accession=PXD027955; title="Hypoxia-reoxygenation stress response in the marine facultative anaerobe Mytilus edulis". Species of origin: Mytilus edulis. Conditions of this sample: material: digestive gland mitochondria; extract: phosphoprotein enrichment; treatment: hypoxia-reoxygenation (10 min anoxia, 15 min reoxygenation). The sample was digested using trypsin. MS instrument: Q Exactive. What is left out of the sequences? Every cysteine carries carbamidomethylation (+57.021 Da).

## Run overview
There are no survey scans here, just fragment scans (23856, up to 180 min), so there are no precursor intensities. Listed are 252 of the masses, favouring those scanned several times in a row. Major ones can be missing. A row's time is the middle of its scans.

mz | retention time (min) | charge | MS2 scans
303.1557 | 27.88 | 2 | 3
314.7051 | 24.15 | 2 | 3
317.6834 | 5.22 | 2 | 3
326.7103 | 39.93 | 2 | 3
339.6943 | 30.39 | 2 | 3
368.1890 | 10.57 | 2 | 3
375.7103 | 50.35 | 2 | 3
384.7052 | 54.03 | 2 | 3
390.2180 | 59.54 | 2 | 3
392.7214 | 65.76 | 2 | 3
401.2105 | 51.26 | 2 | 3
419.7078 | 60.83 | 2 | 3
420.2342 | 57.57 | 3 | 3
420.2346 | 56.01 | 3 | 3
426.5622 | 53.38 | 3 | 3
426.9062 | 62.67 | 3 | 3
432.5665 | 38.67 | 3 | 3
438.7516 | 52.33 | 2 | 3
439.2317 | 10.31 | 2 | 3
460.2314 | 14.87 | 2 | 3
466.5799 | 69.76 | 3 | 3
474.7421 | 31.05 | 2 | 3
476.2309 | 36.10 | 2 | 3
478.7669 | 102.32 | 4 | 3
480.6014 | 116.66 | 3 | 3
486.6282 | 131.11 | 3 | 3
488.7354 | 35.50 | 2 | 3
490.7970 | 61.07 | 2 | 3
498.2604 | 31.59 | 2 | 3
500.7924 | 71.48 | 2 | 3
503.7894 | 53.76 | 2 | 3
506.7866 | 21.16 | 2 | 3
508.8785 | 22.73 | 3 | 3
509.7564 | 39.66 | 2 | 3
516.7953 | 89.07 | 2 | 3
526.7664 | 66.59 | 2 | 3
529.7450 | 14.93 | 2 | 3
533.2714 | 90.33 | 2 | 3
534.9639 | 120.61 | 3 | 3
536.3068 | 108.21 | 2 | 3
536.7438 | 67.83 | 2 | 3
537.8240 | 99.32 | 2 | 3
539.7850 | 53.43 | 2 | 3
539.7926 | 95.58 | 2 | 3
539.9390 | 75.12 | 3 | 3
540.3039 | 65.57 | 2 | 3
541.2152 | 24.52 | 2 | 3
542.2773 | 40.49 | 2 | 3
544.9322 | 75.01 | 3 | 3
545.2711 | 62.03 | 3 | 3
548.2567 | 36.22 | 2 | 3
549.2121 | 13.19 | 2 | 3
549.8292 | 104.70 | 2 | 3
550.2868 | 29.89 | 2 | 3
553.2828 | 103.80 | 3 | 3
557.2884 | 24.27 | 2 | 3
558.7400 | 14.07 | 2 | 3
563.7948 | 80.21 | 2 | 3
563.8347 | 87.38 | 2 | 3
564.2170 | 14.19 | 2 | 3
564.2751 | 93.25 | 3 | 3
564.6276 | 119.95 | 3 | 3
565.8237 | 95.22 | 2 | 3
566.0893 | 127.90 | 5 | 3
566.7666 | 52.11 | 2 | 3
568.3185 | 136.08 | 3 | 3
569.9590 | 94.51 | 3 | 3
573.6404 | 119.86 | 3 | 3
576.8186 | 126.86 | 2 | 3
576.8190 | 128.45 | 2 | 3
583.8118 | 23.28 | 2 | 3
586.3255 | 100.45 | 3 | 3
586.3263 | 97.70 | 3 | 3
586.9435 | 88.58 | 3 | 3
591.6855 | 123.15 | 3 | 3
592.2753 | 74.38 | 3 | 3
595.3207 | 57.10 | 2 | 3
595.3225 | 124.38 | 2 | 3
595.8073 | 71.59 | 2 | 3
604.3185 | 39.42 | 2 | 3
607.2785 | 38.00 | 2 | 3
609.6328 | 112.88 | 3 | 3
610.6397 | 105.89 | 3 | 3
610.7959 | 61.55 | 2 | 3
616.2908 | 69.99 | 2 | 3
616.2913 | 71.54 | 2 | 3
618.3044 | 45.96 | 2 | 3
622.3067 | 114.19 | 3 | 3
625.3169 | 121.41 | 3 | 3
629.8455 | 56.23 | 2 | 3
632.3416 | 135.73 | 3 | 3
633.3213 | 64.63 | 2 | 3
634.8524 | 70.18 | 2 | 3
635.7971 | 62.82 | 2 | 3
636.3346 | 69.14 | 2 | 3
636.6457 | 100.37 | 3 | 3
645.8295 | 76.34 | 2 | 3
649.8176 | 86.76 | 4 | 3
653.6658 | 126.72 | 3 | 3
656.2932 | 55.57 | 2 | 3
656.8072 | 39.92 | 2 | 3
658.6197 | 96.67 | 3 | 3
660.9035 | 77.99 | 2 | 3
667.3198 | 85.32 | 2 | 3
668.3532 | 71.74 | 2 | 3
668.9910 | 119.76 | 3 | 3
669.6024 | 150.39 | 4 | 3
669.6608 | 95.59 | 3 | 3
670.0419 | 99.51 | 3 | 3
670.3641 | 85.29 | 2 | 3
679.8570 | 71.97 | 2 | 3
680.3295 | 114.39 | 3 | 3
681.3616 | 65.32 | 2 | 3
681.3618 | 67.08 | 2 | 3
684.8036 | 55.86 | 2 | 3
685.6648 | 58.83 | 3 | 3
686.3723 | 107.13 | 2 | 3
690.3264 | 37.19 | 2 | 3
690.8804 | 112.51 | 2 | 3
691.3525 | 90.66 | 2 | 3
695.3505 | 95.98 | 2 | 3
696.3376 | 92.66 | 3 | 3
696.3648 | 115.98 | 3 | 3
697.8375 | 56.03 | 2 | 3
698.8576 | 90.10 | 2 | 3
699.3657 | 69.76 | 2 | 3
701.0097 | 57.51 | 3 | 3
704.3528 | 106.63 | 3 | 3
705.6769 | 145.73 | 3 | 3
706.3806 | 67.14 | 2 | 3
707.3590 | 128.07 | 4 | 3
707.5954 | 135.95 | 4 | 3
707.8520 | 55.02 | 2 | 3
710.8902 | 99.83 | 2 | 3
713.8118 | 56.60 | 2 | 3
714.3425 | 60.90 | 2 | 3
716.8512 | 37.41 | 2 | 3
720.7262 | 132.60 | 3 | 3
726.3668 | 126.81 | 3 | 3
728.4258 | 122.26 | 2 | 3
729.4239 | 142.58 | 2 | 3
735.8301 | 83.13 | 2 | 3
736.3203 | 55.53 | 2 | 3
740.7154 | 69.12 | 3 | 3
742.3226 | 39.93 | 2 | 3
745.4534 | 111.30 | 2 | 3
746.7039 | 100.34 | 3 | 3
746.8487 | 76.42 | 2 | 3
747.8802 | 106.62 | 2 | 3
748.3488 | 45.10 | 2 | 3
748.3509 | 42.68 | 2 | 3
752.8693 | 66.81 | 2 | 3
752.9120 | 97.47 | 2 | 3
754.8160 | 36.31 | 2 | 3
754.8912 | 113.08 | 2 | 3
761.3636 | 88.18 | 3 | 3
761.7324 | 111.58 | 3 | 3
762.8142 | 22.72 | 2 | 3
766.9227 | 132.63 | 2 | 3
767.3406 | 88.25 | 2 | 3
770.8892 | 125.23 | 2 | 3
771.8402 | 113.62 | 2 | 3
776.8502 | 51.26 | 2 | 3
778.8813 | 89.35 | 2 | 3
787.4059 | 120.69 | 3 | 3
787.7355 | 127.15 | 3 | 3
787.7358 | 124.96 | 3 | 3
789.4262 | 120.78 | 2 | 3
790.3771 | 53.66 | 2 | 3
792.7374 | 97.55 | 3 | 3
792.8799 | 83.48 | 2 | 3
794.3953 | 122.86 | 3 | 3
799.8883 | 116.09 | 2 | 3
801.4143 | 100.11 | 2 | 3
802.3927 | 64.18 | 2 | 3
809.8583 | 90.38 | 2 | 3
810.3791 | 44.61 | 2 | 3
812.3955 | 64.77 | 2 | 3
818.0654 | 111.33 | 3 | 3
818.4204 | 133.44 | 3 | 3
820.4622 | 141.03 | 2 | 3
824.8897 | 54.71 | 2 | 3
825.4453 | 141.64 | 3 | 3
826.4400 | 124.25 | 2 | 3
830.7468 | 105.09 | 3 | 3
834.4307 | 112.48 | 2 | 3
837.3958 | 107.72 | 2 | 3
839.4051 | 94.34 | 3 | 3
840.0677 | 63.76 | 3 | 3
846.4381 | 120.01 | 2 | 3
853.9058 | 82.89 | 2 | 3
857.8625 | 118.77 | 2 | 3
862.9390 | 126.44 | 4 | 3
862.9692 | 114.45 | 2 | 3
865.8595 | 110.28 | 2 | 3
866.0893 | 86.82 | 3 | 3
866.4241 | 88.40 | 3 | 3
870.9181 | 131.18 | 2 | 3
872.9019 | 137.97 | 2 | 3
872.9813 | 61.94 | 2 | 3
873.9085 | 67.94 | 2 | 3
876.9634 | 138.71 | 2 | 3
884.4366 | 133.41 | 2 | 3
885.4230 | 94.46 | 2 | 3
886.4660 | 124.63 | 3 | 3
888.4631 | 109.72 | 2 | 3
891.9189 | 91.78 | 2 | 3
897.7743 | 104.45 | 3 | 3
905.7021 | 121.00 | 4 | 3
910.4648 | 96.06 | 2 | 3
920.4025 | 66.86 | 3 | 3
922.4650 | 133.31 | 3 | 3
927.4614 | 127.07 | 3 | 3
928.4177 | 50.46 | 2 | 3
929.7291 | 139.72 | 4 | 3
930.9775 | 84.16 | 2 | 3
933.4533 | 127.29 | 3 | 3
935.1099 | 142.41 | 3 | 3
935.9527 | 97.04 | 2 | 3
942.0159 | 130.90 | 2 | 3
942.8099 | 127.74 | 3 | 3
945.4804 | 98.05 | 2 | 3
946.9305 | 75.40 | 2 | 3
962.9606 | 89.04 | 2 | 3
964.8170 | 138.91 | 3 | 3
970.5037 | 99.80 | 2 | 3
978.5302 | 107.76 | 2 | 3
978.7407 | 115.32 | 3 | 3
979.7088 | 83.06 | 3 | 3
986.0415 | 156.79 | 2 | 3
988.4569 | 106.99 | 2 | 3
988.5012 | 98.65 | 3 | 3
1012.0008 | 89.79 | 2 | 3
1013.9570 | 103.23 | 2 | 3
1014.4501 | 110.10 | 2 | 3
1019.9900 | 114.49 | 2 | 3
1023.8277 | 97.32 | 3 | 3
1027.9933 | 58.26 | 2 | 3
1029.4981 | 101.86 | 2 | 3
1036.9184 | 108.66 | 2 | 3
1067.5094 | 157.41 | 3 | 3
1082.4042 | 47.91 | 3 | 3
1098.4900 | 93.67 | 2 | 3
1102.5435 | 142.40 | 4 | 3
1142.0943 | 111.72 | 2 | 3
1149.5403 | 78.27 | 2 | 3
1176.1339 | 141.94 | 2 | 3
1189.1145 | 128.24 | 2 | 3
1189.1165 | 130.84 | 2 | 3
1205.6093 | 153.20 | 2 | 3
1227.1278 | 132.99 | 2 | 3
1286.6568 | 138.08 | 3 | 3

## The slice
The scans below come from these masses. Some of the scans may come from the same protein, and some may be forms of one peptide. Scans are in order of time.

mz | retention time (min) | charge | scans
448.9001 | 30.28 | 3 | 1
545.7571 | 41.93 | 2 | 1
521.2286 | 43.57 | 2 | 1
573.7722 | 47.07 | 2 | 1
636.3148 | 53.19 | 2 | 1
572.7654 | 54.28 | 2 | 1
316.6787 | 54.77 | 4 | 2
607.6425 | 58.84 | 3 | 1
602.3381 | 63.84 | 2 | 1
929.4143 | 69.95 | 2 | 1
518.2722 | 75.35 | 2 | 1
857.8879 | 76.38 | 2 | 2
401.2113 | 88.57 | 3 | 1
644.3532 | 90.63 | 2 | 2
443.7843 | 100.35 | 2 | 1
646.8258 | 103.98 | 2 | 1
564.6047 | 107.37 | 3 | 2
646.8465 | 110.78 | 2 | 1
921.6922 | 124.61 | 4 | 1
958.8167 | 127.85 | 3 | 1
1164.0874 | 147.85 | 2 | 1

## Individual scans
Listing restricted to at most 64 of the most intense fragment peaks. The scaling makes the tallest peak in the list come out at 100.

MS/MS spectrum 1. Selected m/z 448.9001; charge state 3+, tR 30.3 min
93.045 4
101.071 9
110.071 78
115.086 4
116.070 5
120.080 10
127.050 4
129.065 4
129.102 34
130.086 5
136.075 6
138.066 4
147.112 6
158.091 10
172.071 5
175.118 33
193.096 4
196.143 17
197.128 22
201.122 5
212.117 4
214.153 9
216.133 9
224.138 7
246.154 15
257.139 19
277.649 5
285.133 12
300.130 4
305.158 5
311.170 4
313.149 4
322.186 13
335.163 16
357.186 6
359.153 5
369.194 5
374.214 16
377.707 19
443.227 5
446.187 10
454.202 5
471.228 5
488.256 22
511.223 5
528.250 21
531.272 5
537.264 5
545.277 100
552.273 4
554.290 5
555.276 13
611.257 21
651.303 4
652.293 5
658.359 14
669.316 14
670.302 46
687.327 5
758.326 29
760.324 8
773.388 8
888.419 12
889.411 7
Annotation:
101.071 → a1
158.091 → y1-NH3
172.071 → internal-GN
175.118 → y1
201.122 → internal-LS
214.153 → a2
216.133 → internal-SK
224.138 → b2-H2O
246.154 → y2
277.649 → b5-H2O 2+
300.130 → internal-GNQ
311.170 → b3-H2O
335.163 → b6-H2O 2+
357.186 → y3-NH3
359.153 → internal-KDD
374.214 → y3
443.227 → prec-NH3 3+
446.187 → internal-SKDD
471.228 → y4-NH3
488.256 → y4
528.250 → y5-NH3
545.277 → y5
552.273 → y10 2+
554.290 → b5-H2O
555.276 → b5-NH3
658.359 → y6
669.316 → b6-H2O
670.302 → b6-NH3
687.327 → b6
773.388 → y7
888.419 → y8
Candidate: QLSKDDIGNQAR, probability 99%

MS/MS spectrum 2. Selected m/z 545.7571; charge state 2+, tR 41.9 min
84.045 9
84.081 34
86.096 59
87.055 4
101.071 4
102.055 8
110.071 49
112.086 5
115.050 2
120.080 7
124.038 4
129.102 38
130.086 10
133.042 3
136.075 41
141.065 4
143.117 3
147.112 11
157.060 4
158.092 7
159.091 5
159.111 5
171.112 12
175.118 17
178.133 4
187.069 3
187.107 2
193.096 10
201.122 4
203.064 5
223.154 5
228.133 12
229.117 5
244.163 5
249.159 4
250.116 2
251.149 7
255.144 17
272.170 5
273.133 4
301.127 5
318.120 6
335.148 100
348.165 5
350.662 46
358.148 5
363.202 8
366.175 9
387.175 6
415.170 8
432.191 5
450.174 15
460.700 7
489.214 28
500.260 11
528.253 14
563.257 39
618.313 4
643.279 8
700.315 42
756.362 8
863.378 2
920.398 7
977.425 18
Annotation:
86.096 → Imm-L/I
87.055 → internal-GG-CO
110.071 → Imm-H
112.086 → Imm-R-NH3
115.050 → internal-GG
133.042 → Imm-C(cam)
136.075 → Imm-Y
143.117 → a2
158.092 → y1-NH3
171.112 → b2
175.118 → y1
201.122 → internal-LD-CO
223.154 → internal-HL-CO
228.133 → b3
229.117 → internal-LD
251.149 → internal-HL
273.133 → internal-YH-CO
301.127 → internal-YH
318.120 → y2-NH3
335.148 → y2
350.662 → y5 2+
358.148 → internal-GYH
366.175 → internal-HLD
415.170 → internal-GGYH
432.191 → y6 2+
450.174 → y3
460.700 → y7 2+
489.214 → y8 2+
500.260 → a5
528.253 → b5
563.257 → y4
700.315 → y5
756.362 → b7
863.378 → y6
920.398 → y7
977.425 → y8
Candidate: LGGYHLDCR, probability 99%

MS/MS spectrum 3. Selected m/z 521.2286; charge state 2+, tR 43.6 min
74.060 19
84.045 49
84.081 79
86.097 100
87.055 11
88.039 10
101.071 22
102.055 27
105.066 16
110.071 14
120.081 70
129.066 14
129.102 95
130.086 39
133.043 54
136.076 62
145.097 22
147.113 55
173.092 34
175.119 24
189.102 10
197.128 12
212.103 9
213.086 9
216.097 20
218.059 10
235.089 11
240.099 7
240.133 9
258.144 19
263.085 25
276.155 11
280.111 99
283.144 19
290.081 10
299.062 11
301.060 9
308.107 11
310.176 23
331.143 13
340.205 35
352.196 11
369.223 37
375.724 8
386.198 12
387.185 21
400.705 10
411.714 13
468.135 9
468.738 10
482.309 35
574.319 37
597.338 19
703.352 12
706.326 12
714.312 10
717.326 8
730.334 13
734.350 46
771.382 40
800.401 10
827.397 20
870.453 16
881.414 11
Annotation:
84.045 → Imm-E-H2O
84.081 → Imm-K-NH3
86.097 → Imm-L/I
101.071 → Imm-Q
102.055 → Imm-E
120.081 → Imm-F
129.102 → y1-H2O
130.086 → y1-NH3
133.043 → a1
147.113 → y1
258.144 → y2-H2O
276.155 → y2
280.111 → a2
308.107 → b2
331.143 → internal-CGL
387.185 → y3-NH3
468.135 → b3
574.319 → y5
717.326 → y6-NH3
734.350 → y6
881.414 → y7
Candidate: CFCGLQEK, probability 99%

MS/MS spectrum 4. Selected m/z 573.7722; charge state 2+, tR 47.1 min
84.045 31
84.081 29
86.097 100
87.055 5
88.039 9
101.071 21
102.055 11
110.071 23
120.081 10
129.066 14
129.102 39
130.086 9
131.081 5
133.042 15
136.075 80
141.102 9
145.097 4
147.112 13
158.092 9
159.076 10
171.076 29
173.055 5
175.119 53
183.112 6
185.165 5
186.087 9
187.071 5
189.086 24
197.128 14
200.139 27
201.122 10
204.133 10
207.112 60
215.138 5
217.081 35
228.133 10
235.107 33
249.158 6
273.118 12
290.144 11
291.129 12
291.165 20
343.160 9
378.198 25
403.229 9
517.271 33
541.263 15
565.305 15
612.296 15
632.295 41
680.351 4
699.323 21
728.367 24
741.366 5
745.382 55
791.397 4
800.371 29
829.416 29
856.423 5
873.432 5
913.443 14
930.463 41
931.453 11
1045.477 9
Annotation:
84.045 → Imm-Q-NH3
86.097 → Imm-L/I
87.055 → Imm-N
88.039 → Imm-D
101.071 → Imm-Q
158.092 → y1-NH3
175.119 → y1
189.086 → a2
217.081 → b2
273.118 → y2-NH3
290.144 → y2
343.160 → internal-LDN
403.229 → y3
517.271 → y4
632.295 → y5
745.382 → y6
856.423 → y7-NH3
873.432 → y7
913.443 → y8-NH3
930.463 → y8
1045.477 → y9
Candidate: TDGQLDNIDR, probability 99%

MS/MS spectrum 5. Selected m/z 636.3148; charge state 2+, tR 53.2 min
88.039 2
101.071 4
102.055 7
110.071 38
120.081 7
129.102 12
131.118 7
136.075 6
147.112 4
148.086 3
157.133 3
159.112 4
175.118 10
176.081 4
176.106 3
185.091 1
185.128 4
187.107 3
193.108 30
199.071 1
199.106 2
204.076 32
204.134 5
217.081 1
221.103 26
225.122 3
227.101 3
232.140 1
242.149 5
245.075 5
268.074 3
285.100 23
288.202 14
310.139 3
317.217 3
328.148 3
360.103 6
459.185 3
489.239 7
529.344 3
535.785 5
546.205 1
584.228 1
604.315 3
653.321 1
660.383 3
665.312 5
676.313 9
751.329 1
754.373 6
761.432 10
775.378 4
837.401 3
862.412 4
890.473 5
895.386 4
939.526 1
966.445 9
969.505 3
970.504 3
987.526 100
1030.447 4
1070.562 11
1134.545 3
Annotation:
101.071 → Imm-Q
102.055 → Imm-E
110.071 → Imm-H
175.118 → y1
199.106 → internal-PE-CO
221.103 → b2-CH4SO
227.101 → internal-PE
242.149 → internal-LQ
285.100 → b2
288.202 → y2
310.139 → internal-PET-H2O
328.148 → internal-PET
459.185 → internal-PETM
529.344 → y4
604.315 → prec-CH4SO 2+
660.383 → y5
761.432 → y6
890.473 → y7
970.504 → y8-NH3
987.526 → y8
1070.562 → y9-CH4SO
Candidate: HM[+15.9949]PETMLQLR, probability 99%

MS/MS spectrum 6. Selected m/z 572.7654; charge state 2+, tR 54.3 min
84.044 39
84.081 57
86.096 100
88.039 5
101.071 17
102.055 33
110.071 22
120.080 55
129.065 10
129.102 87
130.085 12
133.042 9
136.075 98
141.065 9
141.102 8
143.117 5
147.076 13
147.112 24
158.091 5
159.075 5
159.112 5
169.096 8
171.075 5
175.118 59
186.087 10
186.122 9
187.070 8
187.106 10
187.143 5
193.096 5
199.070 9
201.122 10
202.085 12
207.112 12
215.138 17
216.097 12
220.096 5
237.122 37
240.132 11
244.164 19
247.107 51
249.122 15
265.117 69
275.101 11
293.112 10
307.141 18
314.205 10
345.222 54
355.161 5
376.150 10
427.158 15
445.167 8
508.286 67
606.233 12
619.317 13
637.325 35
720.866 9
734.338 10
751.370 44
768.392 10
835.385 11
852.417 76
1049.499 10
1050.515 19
Annotation:
84.044 → Imm-E-H2O
86.096 → Imm-L/I
102.055 → a1
136.075 → Imm-Y
158.091 → y1-NH3
175.118 → y1
216.097 → internal-TN
265.117 → a2
275.101 → b2-H2O
293.112 → b2
345.222 → y3
376.150 → b3-H2O
508.286 → y4
619.317 → y5-H2O
637.325 → y5
734.338 → y6-NH3
751.370 → y6
835.385 → y7-NH3
852.417 → y7
Candidate: EYTNEYGIR, probability 99%

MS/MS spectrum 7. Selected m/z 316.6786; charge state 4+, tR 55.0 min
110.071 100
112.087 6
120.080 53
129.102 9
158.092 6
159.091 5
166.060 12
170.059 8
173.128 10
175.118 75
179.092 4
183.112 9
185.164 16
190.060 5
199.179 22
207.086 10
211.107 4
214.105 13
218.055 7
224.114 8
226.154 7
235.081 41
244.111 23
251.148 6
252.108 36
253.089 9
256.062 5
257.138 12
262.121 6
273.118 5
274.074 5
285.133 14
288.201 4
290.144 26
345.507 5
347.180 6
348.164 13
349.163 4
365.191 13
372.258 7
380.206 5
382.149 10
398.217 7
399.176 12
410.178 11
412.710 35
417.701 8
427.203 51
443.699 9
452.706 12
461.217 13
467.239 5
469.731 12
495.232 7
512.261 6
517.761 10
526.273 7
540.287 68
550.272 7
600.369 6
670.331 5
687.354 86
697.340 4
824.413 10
Annotation:
110.071 → Imm-H
112.087 → Imm-R-NH3
120.080 → Imm-F
158.092 → y1-NH3
175.118 → y1
185.164 → a2
214.105 → y3 2+
224.114 → internal-NH-CO
251.148 → internal-IH
252.108 → internal-NH
257.138 → internal-HF-CO
273.118 → y2-NH3
285.133 → internal-HF
290.144 → y2
365.191 → internal-LNH
398.217 → internal-HFI
399.176 → internal-NHF
410.178 → y3-NH3
412.710 → y6 2+
427.203 → y3
461.217 → y7-NH3 2+
469.731 → y7 2+
512.261 → internal-LNHF
517.761 → y8-NH3 2+
526.273 → y8 2+
540.287 → y4
670.331 → y5-NH3
687.354 → y5
824.413 → y6
Candidate: VLLNHFIHDR, probability 99%

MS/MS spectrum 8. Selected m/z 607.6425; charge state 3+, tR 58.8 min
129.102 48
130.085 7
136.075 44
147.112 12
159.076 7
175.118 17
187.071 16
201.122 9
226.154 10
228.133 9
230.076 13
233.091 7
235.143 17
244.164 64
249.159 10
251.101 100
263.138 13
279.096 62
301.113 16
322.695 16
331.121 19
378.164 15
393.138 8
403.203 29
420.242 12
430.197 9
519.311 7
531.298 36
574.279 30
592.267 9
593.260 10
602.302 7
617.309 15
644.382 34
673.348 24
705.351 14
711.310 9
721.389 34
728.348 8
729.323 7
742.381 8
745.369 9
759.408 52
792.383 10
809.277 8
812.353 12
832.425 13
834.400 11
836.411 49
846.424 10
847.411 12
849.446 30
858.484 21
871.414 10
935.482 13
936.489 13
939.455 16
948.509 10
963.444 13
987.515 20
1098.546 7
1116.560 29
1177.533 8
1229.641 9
Annotation:
136.075 → Imm-Y
175.118 → y1
301.113 → internal-NDA
322.695 → y5 2+
393.138 → internal-YND
403.203 → y3
531.298 → y4
592.267 → b5
644.382 → y5
705.351 → b6
742.381 → y6-NH3
759.408 → y6
834.400 → b7
858.484 → y7
963.444 → b8
987.515 → y8
1098.546 → y9-H2O
1116.560 → y9
1177.533 → b10
1229.641 → y10
Candidate: KYNDALEEVDLKNNR, probability 99%

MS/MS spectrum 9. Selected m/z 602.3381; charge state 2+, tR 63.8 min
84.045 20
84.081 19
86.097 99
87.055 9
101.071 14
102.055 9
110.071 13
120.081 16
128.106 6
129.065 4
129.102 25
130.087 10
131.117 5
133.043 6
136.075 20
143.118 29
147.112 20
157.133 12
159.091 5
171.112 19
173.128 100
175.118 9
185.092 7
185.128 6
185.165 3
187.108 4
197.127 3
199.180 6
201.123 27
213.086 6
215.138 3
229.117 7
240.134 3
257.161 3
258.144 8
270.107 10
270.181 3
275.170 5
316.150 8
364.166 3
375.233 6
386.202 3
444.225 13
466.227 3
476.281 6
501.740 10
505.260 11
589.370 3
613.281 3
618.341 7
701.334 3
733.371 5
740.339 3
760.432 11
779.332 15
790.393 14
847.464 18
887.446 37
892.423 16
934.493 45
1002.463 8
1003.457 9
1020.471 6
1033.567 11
Annotation:
86.097 → Imm-L/I
87.055 → Imm-N
143.118 → a2
171.112 → b2
175.118 → y1
270.181 → b3
476.281 → y4
589.370 → y5
760.432 → y7
847.464 → y8
934.493 → y9
1033.567 → y10
Candidate: GIVSSGNLSTLR, probability 98%

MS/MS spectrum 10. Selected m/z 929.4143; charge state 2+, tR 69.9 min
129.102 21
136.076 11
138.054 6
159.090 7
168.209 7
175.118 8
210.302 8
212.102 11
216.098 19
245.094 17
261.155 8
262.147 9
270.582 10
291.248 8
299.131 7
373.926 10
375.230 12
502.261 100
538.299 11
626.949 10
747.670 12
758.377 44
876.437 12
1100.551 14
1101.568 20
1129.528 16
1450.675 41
Annotation:
129.102 → y1-H2O
136.076 → Imm-Y
159.090 → Imm-W
216.098 → b2
245.094 → internal-PM[+15.9949]
261.155 → y2
502.261 → y5
758.377 → y9
1450.675 → y14-CH4SO
Candidate: TNQPM[+15.9949]YYWGGAAPGSNK, probability 90%

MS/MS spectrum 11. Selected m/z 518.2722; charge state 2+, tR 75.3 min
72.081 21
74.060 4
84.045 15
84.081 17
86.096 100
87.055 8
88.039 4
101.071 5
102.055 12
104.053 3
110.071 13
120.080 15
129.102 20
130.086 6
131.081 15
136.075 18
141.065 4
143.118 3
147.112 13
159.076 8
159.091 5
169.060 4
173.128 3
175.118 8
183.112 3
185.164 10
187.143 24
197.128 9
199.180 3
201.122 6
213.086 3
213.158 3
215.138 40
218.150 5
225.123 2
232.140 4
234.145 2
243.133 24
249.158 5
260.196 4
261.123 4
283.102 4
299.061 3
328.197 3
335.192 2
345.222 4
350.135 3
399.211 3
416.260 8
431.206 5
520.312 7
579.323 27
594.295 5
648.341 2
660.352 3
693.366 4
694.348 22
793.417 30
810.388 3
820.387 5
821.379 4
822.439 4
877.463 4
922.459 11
Annotation:
72.081 → Imm-V
84.045 → Imm-E-H2O
86.096 → Imm-L/I
88.039 → Imm-D
102.055 → Imm-E
136.075 → Imm-Y
175.118 → y1
215.138 → a2
225.123 → b2-H2O
232.140 → y2
243.133 → b2
328.197 → y3-NH3
345.222 → y3
350.135 → internal-DYA
416.260 → y4
579.323 → y5
694.348 → y6
793.417 → y7
922.459 → y8
Candidate: LEVDYAIGR, probability 90%

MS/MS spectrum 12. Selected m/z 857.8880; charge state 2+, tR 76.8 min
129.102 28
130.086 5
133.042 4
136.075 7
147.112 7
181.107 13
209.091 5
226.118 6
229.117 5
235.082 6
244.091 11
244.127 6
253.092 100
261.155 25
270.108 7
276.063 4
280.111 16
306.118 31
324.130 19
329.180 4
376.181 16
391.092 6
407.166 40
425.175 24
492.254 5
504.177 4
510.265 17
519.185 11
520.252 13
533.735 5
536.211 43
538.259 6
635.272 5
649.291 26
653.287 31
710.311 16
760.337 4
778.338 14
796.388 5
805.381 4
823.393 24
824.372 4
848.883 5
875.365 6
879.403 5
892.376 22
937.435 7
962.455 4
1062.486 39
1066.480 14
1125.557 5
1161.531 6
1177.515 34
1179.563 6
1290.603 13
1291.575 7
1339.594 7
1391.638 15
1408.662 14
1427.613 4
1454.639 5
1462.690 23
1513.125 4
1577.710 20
Annotation:
129.102 → y1-H2O
130.086 → y1-NH3
133.042 → Imm-C(cam)
147.112 → y1
229.117 → internal-ID
235.082 → b2-H2O
244.091 → internal-NE
244.127 → y2-NH3
253.092 → b2
261.155 → y2
276.063 → internal-CD
306.118 → b3-H2O
324.130 → b3
376.181 → y3
407.166 → b4-H2O
425.175 → b4
510.265 → a5
519.185 → y4-NH3
520.252 → b5-H2O
536.211 → y4
538.259 → b5
635.272 → b6-H2O
649.291 → y5
653.287 → b6
710.311 → b7
778.338 → y6
805.381 → b8-H2O
823.393 → b8
848.883 → prec-H2O 2+
892.376 → y7
937.435 → b9
1062.486 → y9
1066.480 → b10
1177.515 → y10
1179.563 → b11
1290.603 → y11
1339.594 → b12
1391.638 → y12
1462.690 → y13
1577.710 → y14
Candidate: HDATIDGLNELCDNK, probability 99%

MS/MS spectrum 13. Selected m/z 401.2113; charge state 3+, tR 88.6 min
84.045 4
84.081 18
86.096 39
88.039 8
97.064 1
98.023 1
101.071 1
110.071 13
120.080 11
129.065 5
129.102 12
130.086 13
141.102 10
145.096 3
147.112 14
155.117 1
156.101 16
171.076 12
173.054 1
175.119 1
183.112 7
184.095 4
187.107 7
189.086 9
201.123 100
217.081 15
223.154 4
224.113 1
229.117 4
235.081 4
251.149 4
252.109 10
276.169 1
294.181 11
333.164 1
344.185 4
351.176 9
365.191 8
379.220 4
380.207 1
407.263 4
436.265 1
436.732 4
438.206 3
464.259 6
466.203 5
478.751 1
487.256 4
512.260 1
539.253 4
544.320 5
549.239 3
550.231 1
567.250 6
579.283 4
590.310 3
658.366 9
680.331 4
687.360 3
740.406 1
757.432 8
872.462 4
Annotation:
84.081 → Imm-K-NH3
86.096 → Imm-L/I
88.039 → a1
110.071 → Imm-H
120.080 → Imm-F
129.102 → y1-H2O
130.086 → y1-NH3
147.112 → y1
189.086 → internal-TD-CO
201.123 → a2
217.081 → internal-TD
223.154 → internal-HI-CO
224.113 → internal-NH-CO
229.117 → b2
251.149 → internal-HI
252.109 → internal-NH
276.169 → y2-H2O
294.181 → y2
351.176 → internal-VNH
365.191 → internal-NHI
379.220 → y6 2+
407.263 → y3
436.732 → y7 2+
464.259 → internal-VNHI
466.203 → internal-DVNH
487.256 → y8 2+
512.260 → internal-NHIF
544.320 → y4
658.366 → y5
740.406 → y6-NH3
757.432 → y6
872.462 → y7
Candidate: DITDVNHIFK, probability 99%

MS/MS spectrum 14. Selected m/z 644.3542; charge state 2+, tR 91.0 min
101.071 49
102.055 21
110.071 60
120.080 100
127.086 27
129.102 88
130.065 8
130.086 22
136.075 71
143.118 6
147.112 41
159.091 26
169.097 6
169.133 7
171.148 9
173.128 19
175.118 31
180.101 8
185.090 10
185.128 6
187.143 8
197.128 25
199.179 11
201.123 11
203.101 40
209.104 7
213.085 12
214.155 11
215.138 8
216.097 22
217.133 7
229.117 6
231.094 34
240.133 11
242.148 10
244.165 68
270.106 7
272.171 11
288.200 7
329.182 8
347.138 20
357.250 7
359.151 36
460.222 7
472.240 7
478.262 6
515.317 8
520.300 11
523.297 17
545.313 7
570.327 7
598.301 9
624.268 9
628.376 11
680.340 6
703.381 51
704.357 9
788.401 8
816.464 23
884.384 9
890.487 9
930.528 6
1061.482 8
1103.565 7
Annotation:
101.071 → Imm-Q
102.055 → Imm-E
129.102 → y1-H2O
130.086 → y1-NH3
147.112 → y1
203.101 → a2
213.085 → b2-H2O
231.094 → b2
244.165 → y2
329.182 → internal-ISQ
347.138 → internal-SQM
357.250 → y3
359.151 → b3
460.222 → internal-ISQM
472.240 → b4
520.300 → y9-H2O 2+
703.381 → y6
816.464 → y7
Candidate: TEQLISQMLPK, probability 99%

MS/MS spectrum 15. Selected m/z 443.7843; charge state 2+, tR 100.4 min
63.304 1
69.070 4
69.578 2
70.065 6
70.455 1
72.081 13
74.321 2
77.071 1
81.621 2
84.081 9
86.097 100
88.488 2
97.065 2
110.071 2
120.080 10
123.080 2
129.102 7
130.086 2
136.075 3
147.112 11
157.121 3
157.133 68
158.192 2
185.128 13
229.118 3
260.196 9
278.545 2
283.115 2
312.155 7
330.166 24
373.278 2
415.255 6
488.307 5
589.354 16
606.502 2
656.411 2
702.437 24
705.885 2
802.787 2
Annotation:
84.081 → Imm-K-NH3
86.097 → Imm-L/I
129.102 → y1-H2O
130.086 → y1-NH3
147.112 → y1
157.133 → a2
185.128 → b2
229.118 → internal-DL
260.196 → y2
312.155 → internal-ITD-H2O
330.166 → internal-ITD
373.278 → y3
488.307 → y4
589.354 → y5
702.437 → y6
Candidate: AIITDLLK, probability 99%

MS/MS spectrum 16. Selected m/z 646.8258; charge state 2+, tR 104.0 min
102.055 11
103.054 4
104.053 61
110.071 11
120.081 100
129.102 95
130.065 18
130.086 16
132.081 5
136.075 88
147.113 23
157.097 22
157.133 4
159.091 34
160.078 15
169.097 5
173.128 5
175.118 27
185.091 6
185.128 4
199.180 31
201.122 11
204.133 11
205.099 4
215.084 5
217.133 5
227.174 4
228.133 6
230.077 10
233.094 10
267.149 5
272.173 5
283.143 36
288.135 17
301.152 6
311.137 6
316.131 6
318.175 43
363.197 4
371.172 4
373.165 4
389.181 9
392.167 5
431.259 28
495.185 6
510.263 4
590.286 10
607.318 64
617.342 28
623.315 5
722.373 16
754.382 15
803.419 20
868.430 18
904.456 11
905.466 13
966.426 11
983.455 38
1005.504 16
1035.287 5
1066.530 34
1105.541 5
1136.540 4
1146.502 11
Annotation:
104.053 → Imm-M
129.102 → a2
130.086 → y1-NH3
147.113 → y1
157.097 → b2
159.091 → Imm-W
204.133 → y2
288.135 → b3
301.152 → y3-NH3
318.175 → y3
371.172 → b4-H2O
389.181 → b4
431.259 → y4
617.342 → y5
803.419 → y6
904.456 → y7
1005.504 → y8
1136.540 → y9
Candidate: GVMTTWWINGK, probability 99%
Likely co-fragmented peptide: FYDNFPFSTR/2 at m/z 647.30, with y1 175.118, b2 311.137, y3 363.197, y4 510.263, y5 607.318, y6 754.382, y7 868.430, y8 983.455

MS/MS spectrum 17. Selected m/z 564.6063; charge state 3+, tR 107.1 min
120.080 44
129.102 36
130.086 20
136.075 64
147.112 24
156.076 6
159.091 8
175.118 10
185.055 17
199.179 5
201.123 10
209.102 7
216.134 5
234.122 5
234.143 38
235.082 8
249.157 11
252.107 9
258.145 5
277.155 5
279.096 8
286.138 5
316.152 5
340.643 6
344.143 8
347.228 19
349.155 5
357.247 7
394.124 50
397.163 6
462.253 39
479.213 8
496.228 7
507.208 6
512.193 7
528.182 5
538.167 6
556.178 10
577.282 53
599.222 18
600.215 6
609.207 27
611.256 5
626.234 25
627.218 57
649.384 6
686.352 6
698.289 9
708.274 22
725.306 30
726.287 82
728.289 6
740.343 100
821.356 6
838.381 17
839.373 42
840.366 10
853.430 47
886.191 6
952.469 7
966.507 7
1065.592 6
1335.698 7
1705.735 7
Annotation:
129.102 → y1-H2O
130.086 → y1-NH3
136.075 → Imm-Y
147.112 → y1
201.123 → internal-LS
209.102 → internal-HA
216.134 → y2-H2O
234.143 → y2
249.157 → internal-IY-CO
277.155 → internal-IY
279.096 → internal-YD
316.152 → internal-DLS
344.143 → internal-DDL
347.228 → y3
394.124 → internal-YDD
397.163 → internal-GMHA
462.253 → y4
507.208 → internal-IYDD
538.167 → b5-NH3
577.282 → y5
609.207 → b6-NH3
626.234 → b6
708.274 → b7-NH3
725.306 → b7
740.343 → y6
821.356 → b8-NH3
838.381 → b8
853.430 → y7
966.507 → y8
1065.592 → y9
Candidate: DNGMHAVIIYDDLSK picked at isotope +1, probability 90%

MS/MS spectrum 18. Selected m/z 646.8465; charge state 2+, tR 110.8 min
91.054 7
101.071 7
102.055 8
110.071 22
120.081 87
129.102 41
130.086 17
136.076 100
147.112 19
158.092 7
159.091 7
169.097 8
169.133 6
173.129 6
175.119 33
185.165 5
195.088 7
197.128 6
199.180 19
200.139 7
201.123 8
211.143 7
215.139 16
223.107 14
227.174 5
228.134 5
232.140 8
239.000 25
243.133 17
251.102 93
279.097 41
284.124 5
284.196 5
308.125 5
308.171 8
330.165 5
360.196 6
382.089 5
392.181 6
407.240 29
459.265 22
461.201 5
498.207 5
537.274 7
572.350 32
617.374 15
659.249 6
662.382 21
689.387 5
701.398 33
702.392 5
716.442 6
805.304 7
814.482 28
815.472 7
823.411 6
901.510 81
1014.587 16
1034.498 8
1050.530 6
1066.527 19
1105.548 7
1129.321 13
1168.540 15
Annotation:
101.071 → Imm-Q
102.055 → Imm-E
136.076 → Imm-Y
158.092 → y1-NH3
173.129 → internal-LS-CO
175.119 → y1
200.139 → internal-VQ-CO
201.123 → internal-LS
215.139 → internal-LE-CO
228.134 → internal-VQ
232.140 → y2
243.133 → internal-LE
251.102 → a2
279.097 → b2
330.165 → internal-SLE
360.196 → y3
392.181 → b3
459.265 → y4
461.201 → b4-H2O
572.350 → y5
701.398 → y6
814.482 → y7
901.510 → y8
1014.587 → y9
Candidate: DYLSLELVQGR, probability 99%

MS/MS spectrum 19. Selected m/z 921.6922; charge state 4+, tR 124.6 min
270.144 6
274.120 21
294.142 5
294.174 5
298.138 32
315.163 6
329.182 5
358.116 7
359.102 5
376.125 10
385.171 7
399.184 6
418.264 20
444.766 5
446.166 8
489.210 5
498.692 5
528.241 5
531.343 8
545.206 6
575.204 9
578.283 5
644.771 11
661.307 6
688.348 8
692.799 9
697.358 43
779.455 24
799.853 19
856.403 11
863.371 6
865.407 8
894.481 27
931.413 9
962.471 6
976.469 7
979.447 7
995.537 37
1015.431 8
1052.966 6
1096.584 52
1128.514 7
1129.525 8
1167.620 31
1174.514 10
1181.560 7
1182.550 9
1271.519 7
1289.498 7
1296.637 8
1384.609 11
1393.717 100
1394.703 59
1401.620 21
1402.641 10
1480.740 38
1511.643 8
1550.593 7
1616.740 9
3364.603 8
Annotation:
274.120 → b2
298.138 → internal-PEA
315.163 → internal-SQV
329.182 → internal-IQS
358.116 → internal-CSQ-H2O
376.125 → internal-CSQ
385.171 → internal-SPEA
399.184 → internal-PEAT
418.264 → y4
446.166 → b4
489.210 → internal-QSLC
531.343 → y5
575.204 → b5
644.771 → b11 2+
688.348 → y13-H2O 2+
692.799 → b12-NH3 2+
697.358 → y13 2+
779.455 → y7
799.853 → b14-H2O 2+
856.403 → b15-H2O 2+
865.407 → b15 2+
894.481 → y8
931.413 → b8
995.537 → y9
1052.966 → b18 2+
1096.584 → y10
1167.620 → y11
1174.514 → b10
1271.519 → b11-NH3
1296.637 → y12
1384.609 → b12-NH3
1393.717 → y13
1401.620 → b12
1480.740 → y14
1511.643 → b13-H2O
1616.740 → b14
Candidate: CIGDELDKNENIQSLCSQVSPEATTDTFLTVAK, probability 99%

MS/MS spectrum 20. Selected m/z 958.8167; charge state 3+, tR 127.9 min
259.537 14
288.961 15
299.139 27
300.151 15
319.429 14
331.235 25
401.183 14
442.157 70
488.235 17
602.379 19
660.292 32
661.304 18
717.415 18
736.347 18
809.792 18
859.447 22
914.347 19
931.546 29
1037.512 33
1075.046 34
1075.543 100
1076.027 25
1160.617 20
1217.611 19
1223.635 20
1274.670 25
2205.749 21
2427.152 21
Annotation: -
Candidate: unknown

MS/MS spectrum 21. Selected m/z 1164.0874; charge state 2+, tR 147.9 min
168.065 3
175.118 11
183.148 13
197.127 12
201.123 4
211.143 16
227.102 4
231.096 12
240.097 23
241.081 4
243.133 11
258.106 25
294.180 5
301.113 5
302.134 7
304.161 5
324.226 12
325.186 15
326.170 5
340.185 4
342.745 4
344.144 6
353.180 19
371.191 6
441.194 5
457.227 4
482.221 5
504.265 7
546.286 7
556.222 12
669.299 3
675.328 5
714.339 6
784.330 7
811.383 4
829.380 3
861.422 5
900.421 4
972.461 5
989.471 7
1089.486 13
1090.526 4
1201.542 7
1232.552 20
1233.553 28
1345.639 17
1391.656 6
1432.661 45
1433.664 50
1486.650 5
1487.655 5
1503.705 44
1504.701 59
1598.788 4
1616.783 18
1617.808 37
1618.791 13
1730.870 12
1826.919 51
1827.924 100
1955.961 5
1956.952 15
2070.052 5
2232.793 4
Annotation: -
Candidate: unknown

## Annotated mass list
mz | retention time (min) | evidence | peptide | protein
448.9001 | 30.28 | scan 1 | QLSKDDIGNQAR | BAX (A0A8S3Q714)
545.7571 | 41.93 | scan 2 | LGGYHLDCR | Guanylate cyclase (A0A8S3RGD5)
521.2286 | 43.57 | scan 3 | CFCGLQEK | CNTNAP2 (A0A8S3TT67)
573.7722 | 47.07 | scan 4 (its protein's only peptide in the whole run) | TDGQLDNIDR | CHMP6 (A0A8S3TJC3) (rests on one peptide)
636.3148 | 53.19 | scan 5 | HM[+15.9949]PETMLQLR | Guanylate cyclase (A0A8S3RGD5)
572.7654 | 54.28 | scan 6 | EYTNEYGIR | CNTNAP2 (A0A8S3TT67)
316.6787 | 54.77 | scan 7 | VLLNHFIHDR | BAX (A0A8S3Q714)
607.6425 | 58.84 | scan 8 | KYNDALEEVDLKNNR | Endoplasmic reticulum transmembrane protein (A0A8S3S1G2)
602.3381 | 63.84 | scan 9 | GIVSSGNLSTLR | non-specific serine/threonine protein kinase (A0A8S3UKW2)
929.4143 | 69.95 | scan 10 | TNQPM[+15.9949]YYWGGAAPGSNK | CNTNAP2 (A0A8S3TT67)
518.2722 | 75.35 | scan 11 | LEVDYAIGR | COPS7 (A0A8S3UTK1)
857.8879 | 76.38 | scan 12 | HDATIDGLNELCDNK | Uncharacterized protein (A0A8S3U979)
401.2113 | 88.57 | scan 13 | DITDVNHIFK | STX7 (A0A8S3PSF1)
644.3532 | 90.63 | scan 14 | TEQLISQMLPK | Guanylate cyclase (A0A8S3RGD5)
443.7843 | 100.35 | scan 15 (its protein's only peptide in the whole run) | AIITDLLK | Fibronectin type-III domain-containing protein (A0A8S3TFM0) (rests on one peptide)
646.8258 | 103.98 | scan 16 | GVMTTWWINGK | Guanylate cyclase (A0A8S3RGD5)
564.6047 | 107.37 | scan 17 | DNGMHAVIIYDDLSK picked at isotope +1 | ATP synthase subunit alpha (A0A8S3UNN8)
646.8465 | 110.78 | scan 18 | DYLSLELVQGR | CNTNAP2 (A0A8S3TT67)
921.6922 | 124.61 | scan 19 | CIGDELDKNENIQSLCSQVSPEATTDTFLTVAK | BAX (A0A8S3Q714)
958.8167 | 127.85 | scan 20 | unknown | -
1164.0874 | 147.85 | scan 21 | unknown | -

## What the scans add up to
- Scans 1, 7 and 19: 3 peptides of BAX (MEDL_7787, A0A8S3Q714). These scans cover residues 23-44 and 83-115 of its 209 residues.
- Scans 2, 5, 14 and 16: 4 peptides of Guanylate cyclase (MEDL_20073, A0A8S3RGD5). These scans cover residues 1405-1415, 1523-1532, 1587-1595 and 1604-1614 of its 1636 residues.
- Scans 3, 6, 10 and 18: 4 peptides of CNTNAP2 (MEDL_49520, A0A8S3TT67). These scans cover residues 131-139, 239-249 and 723-747 of its 1314 residues.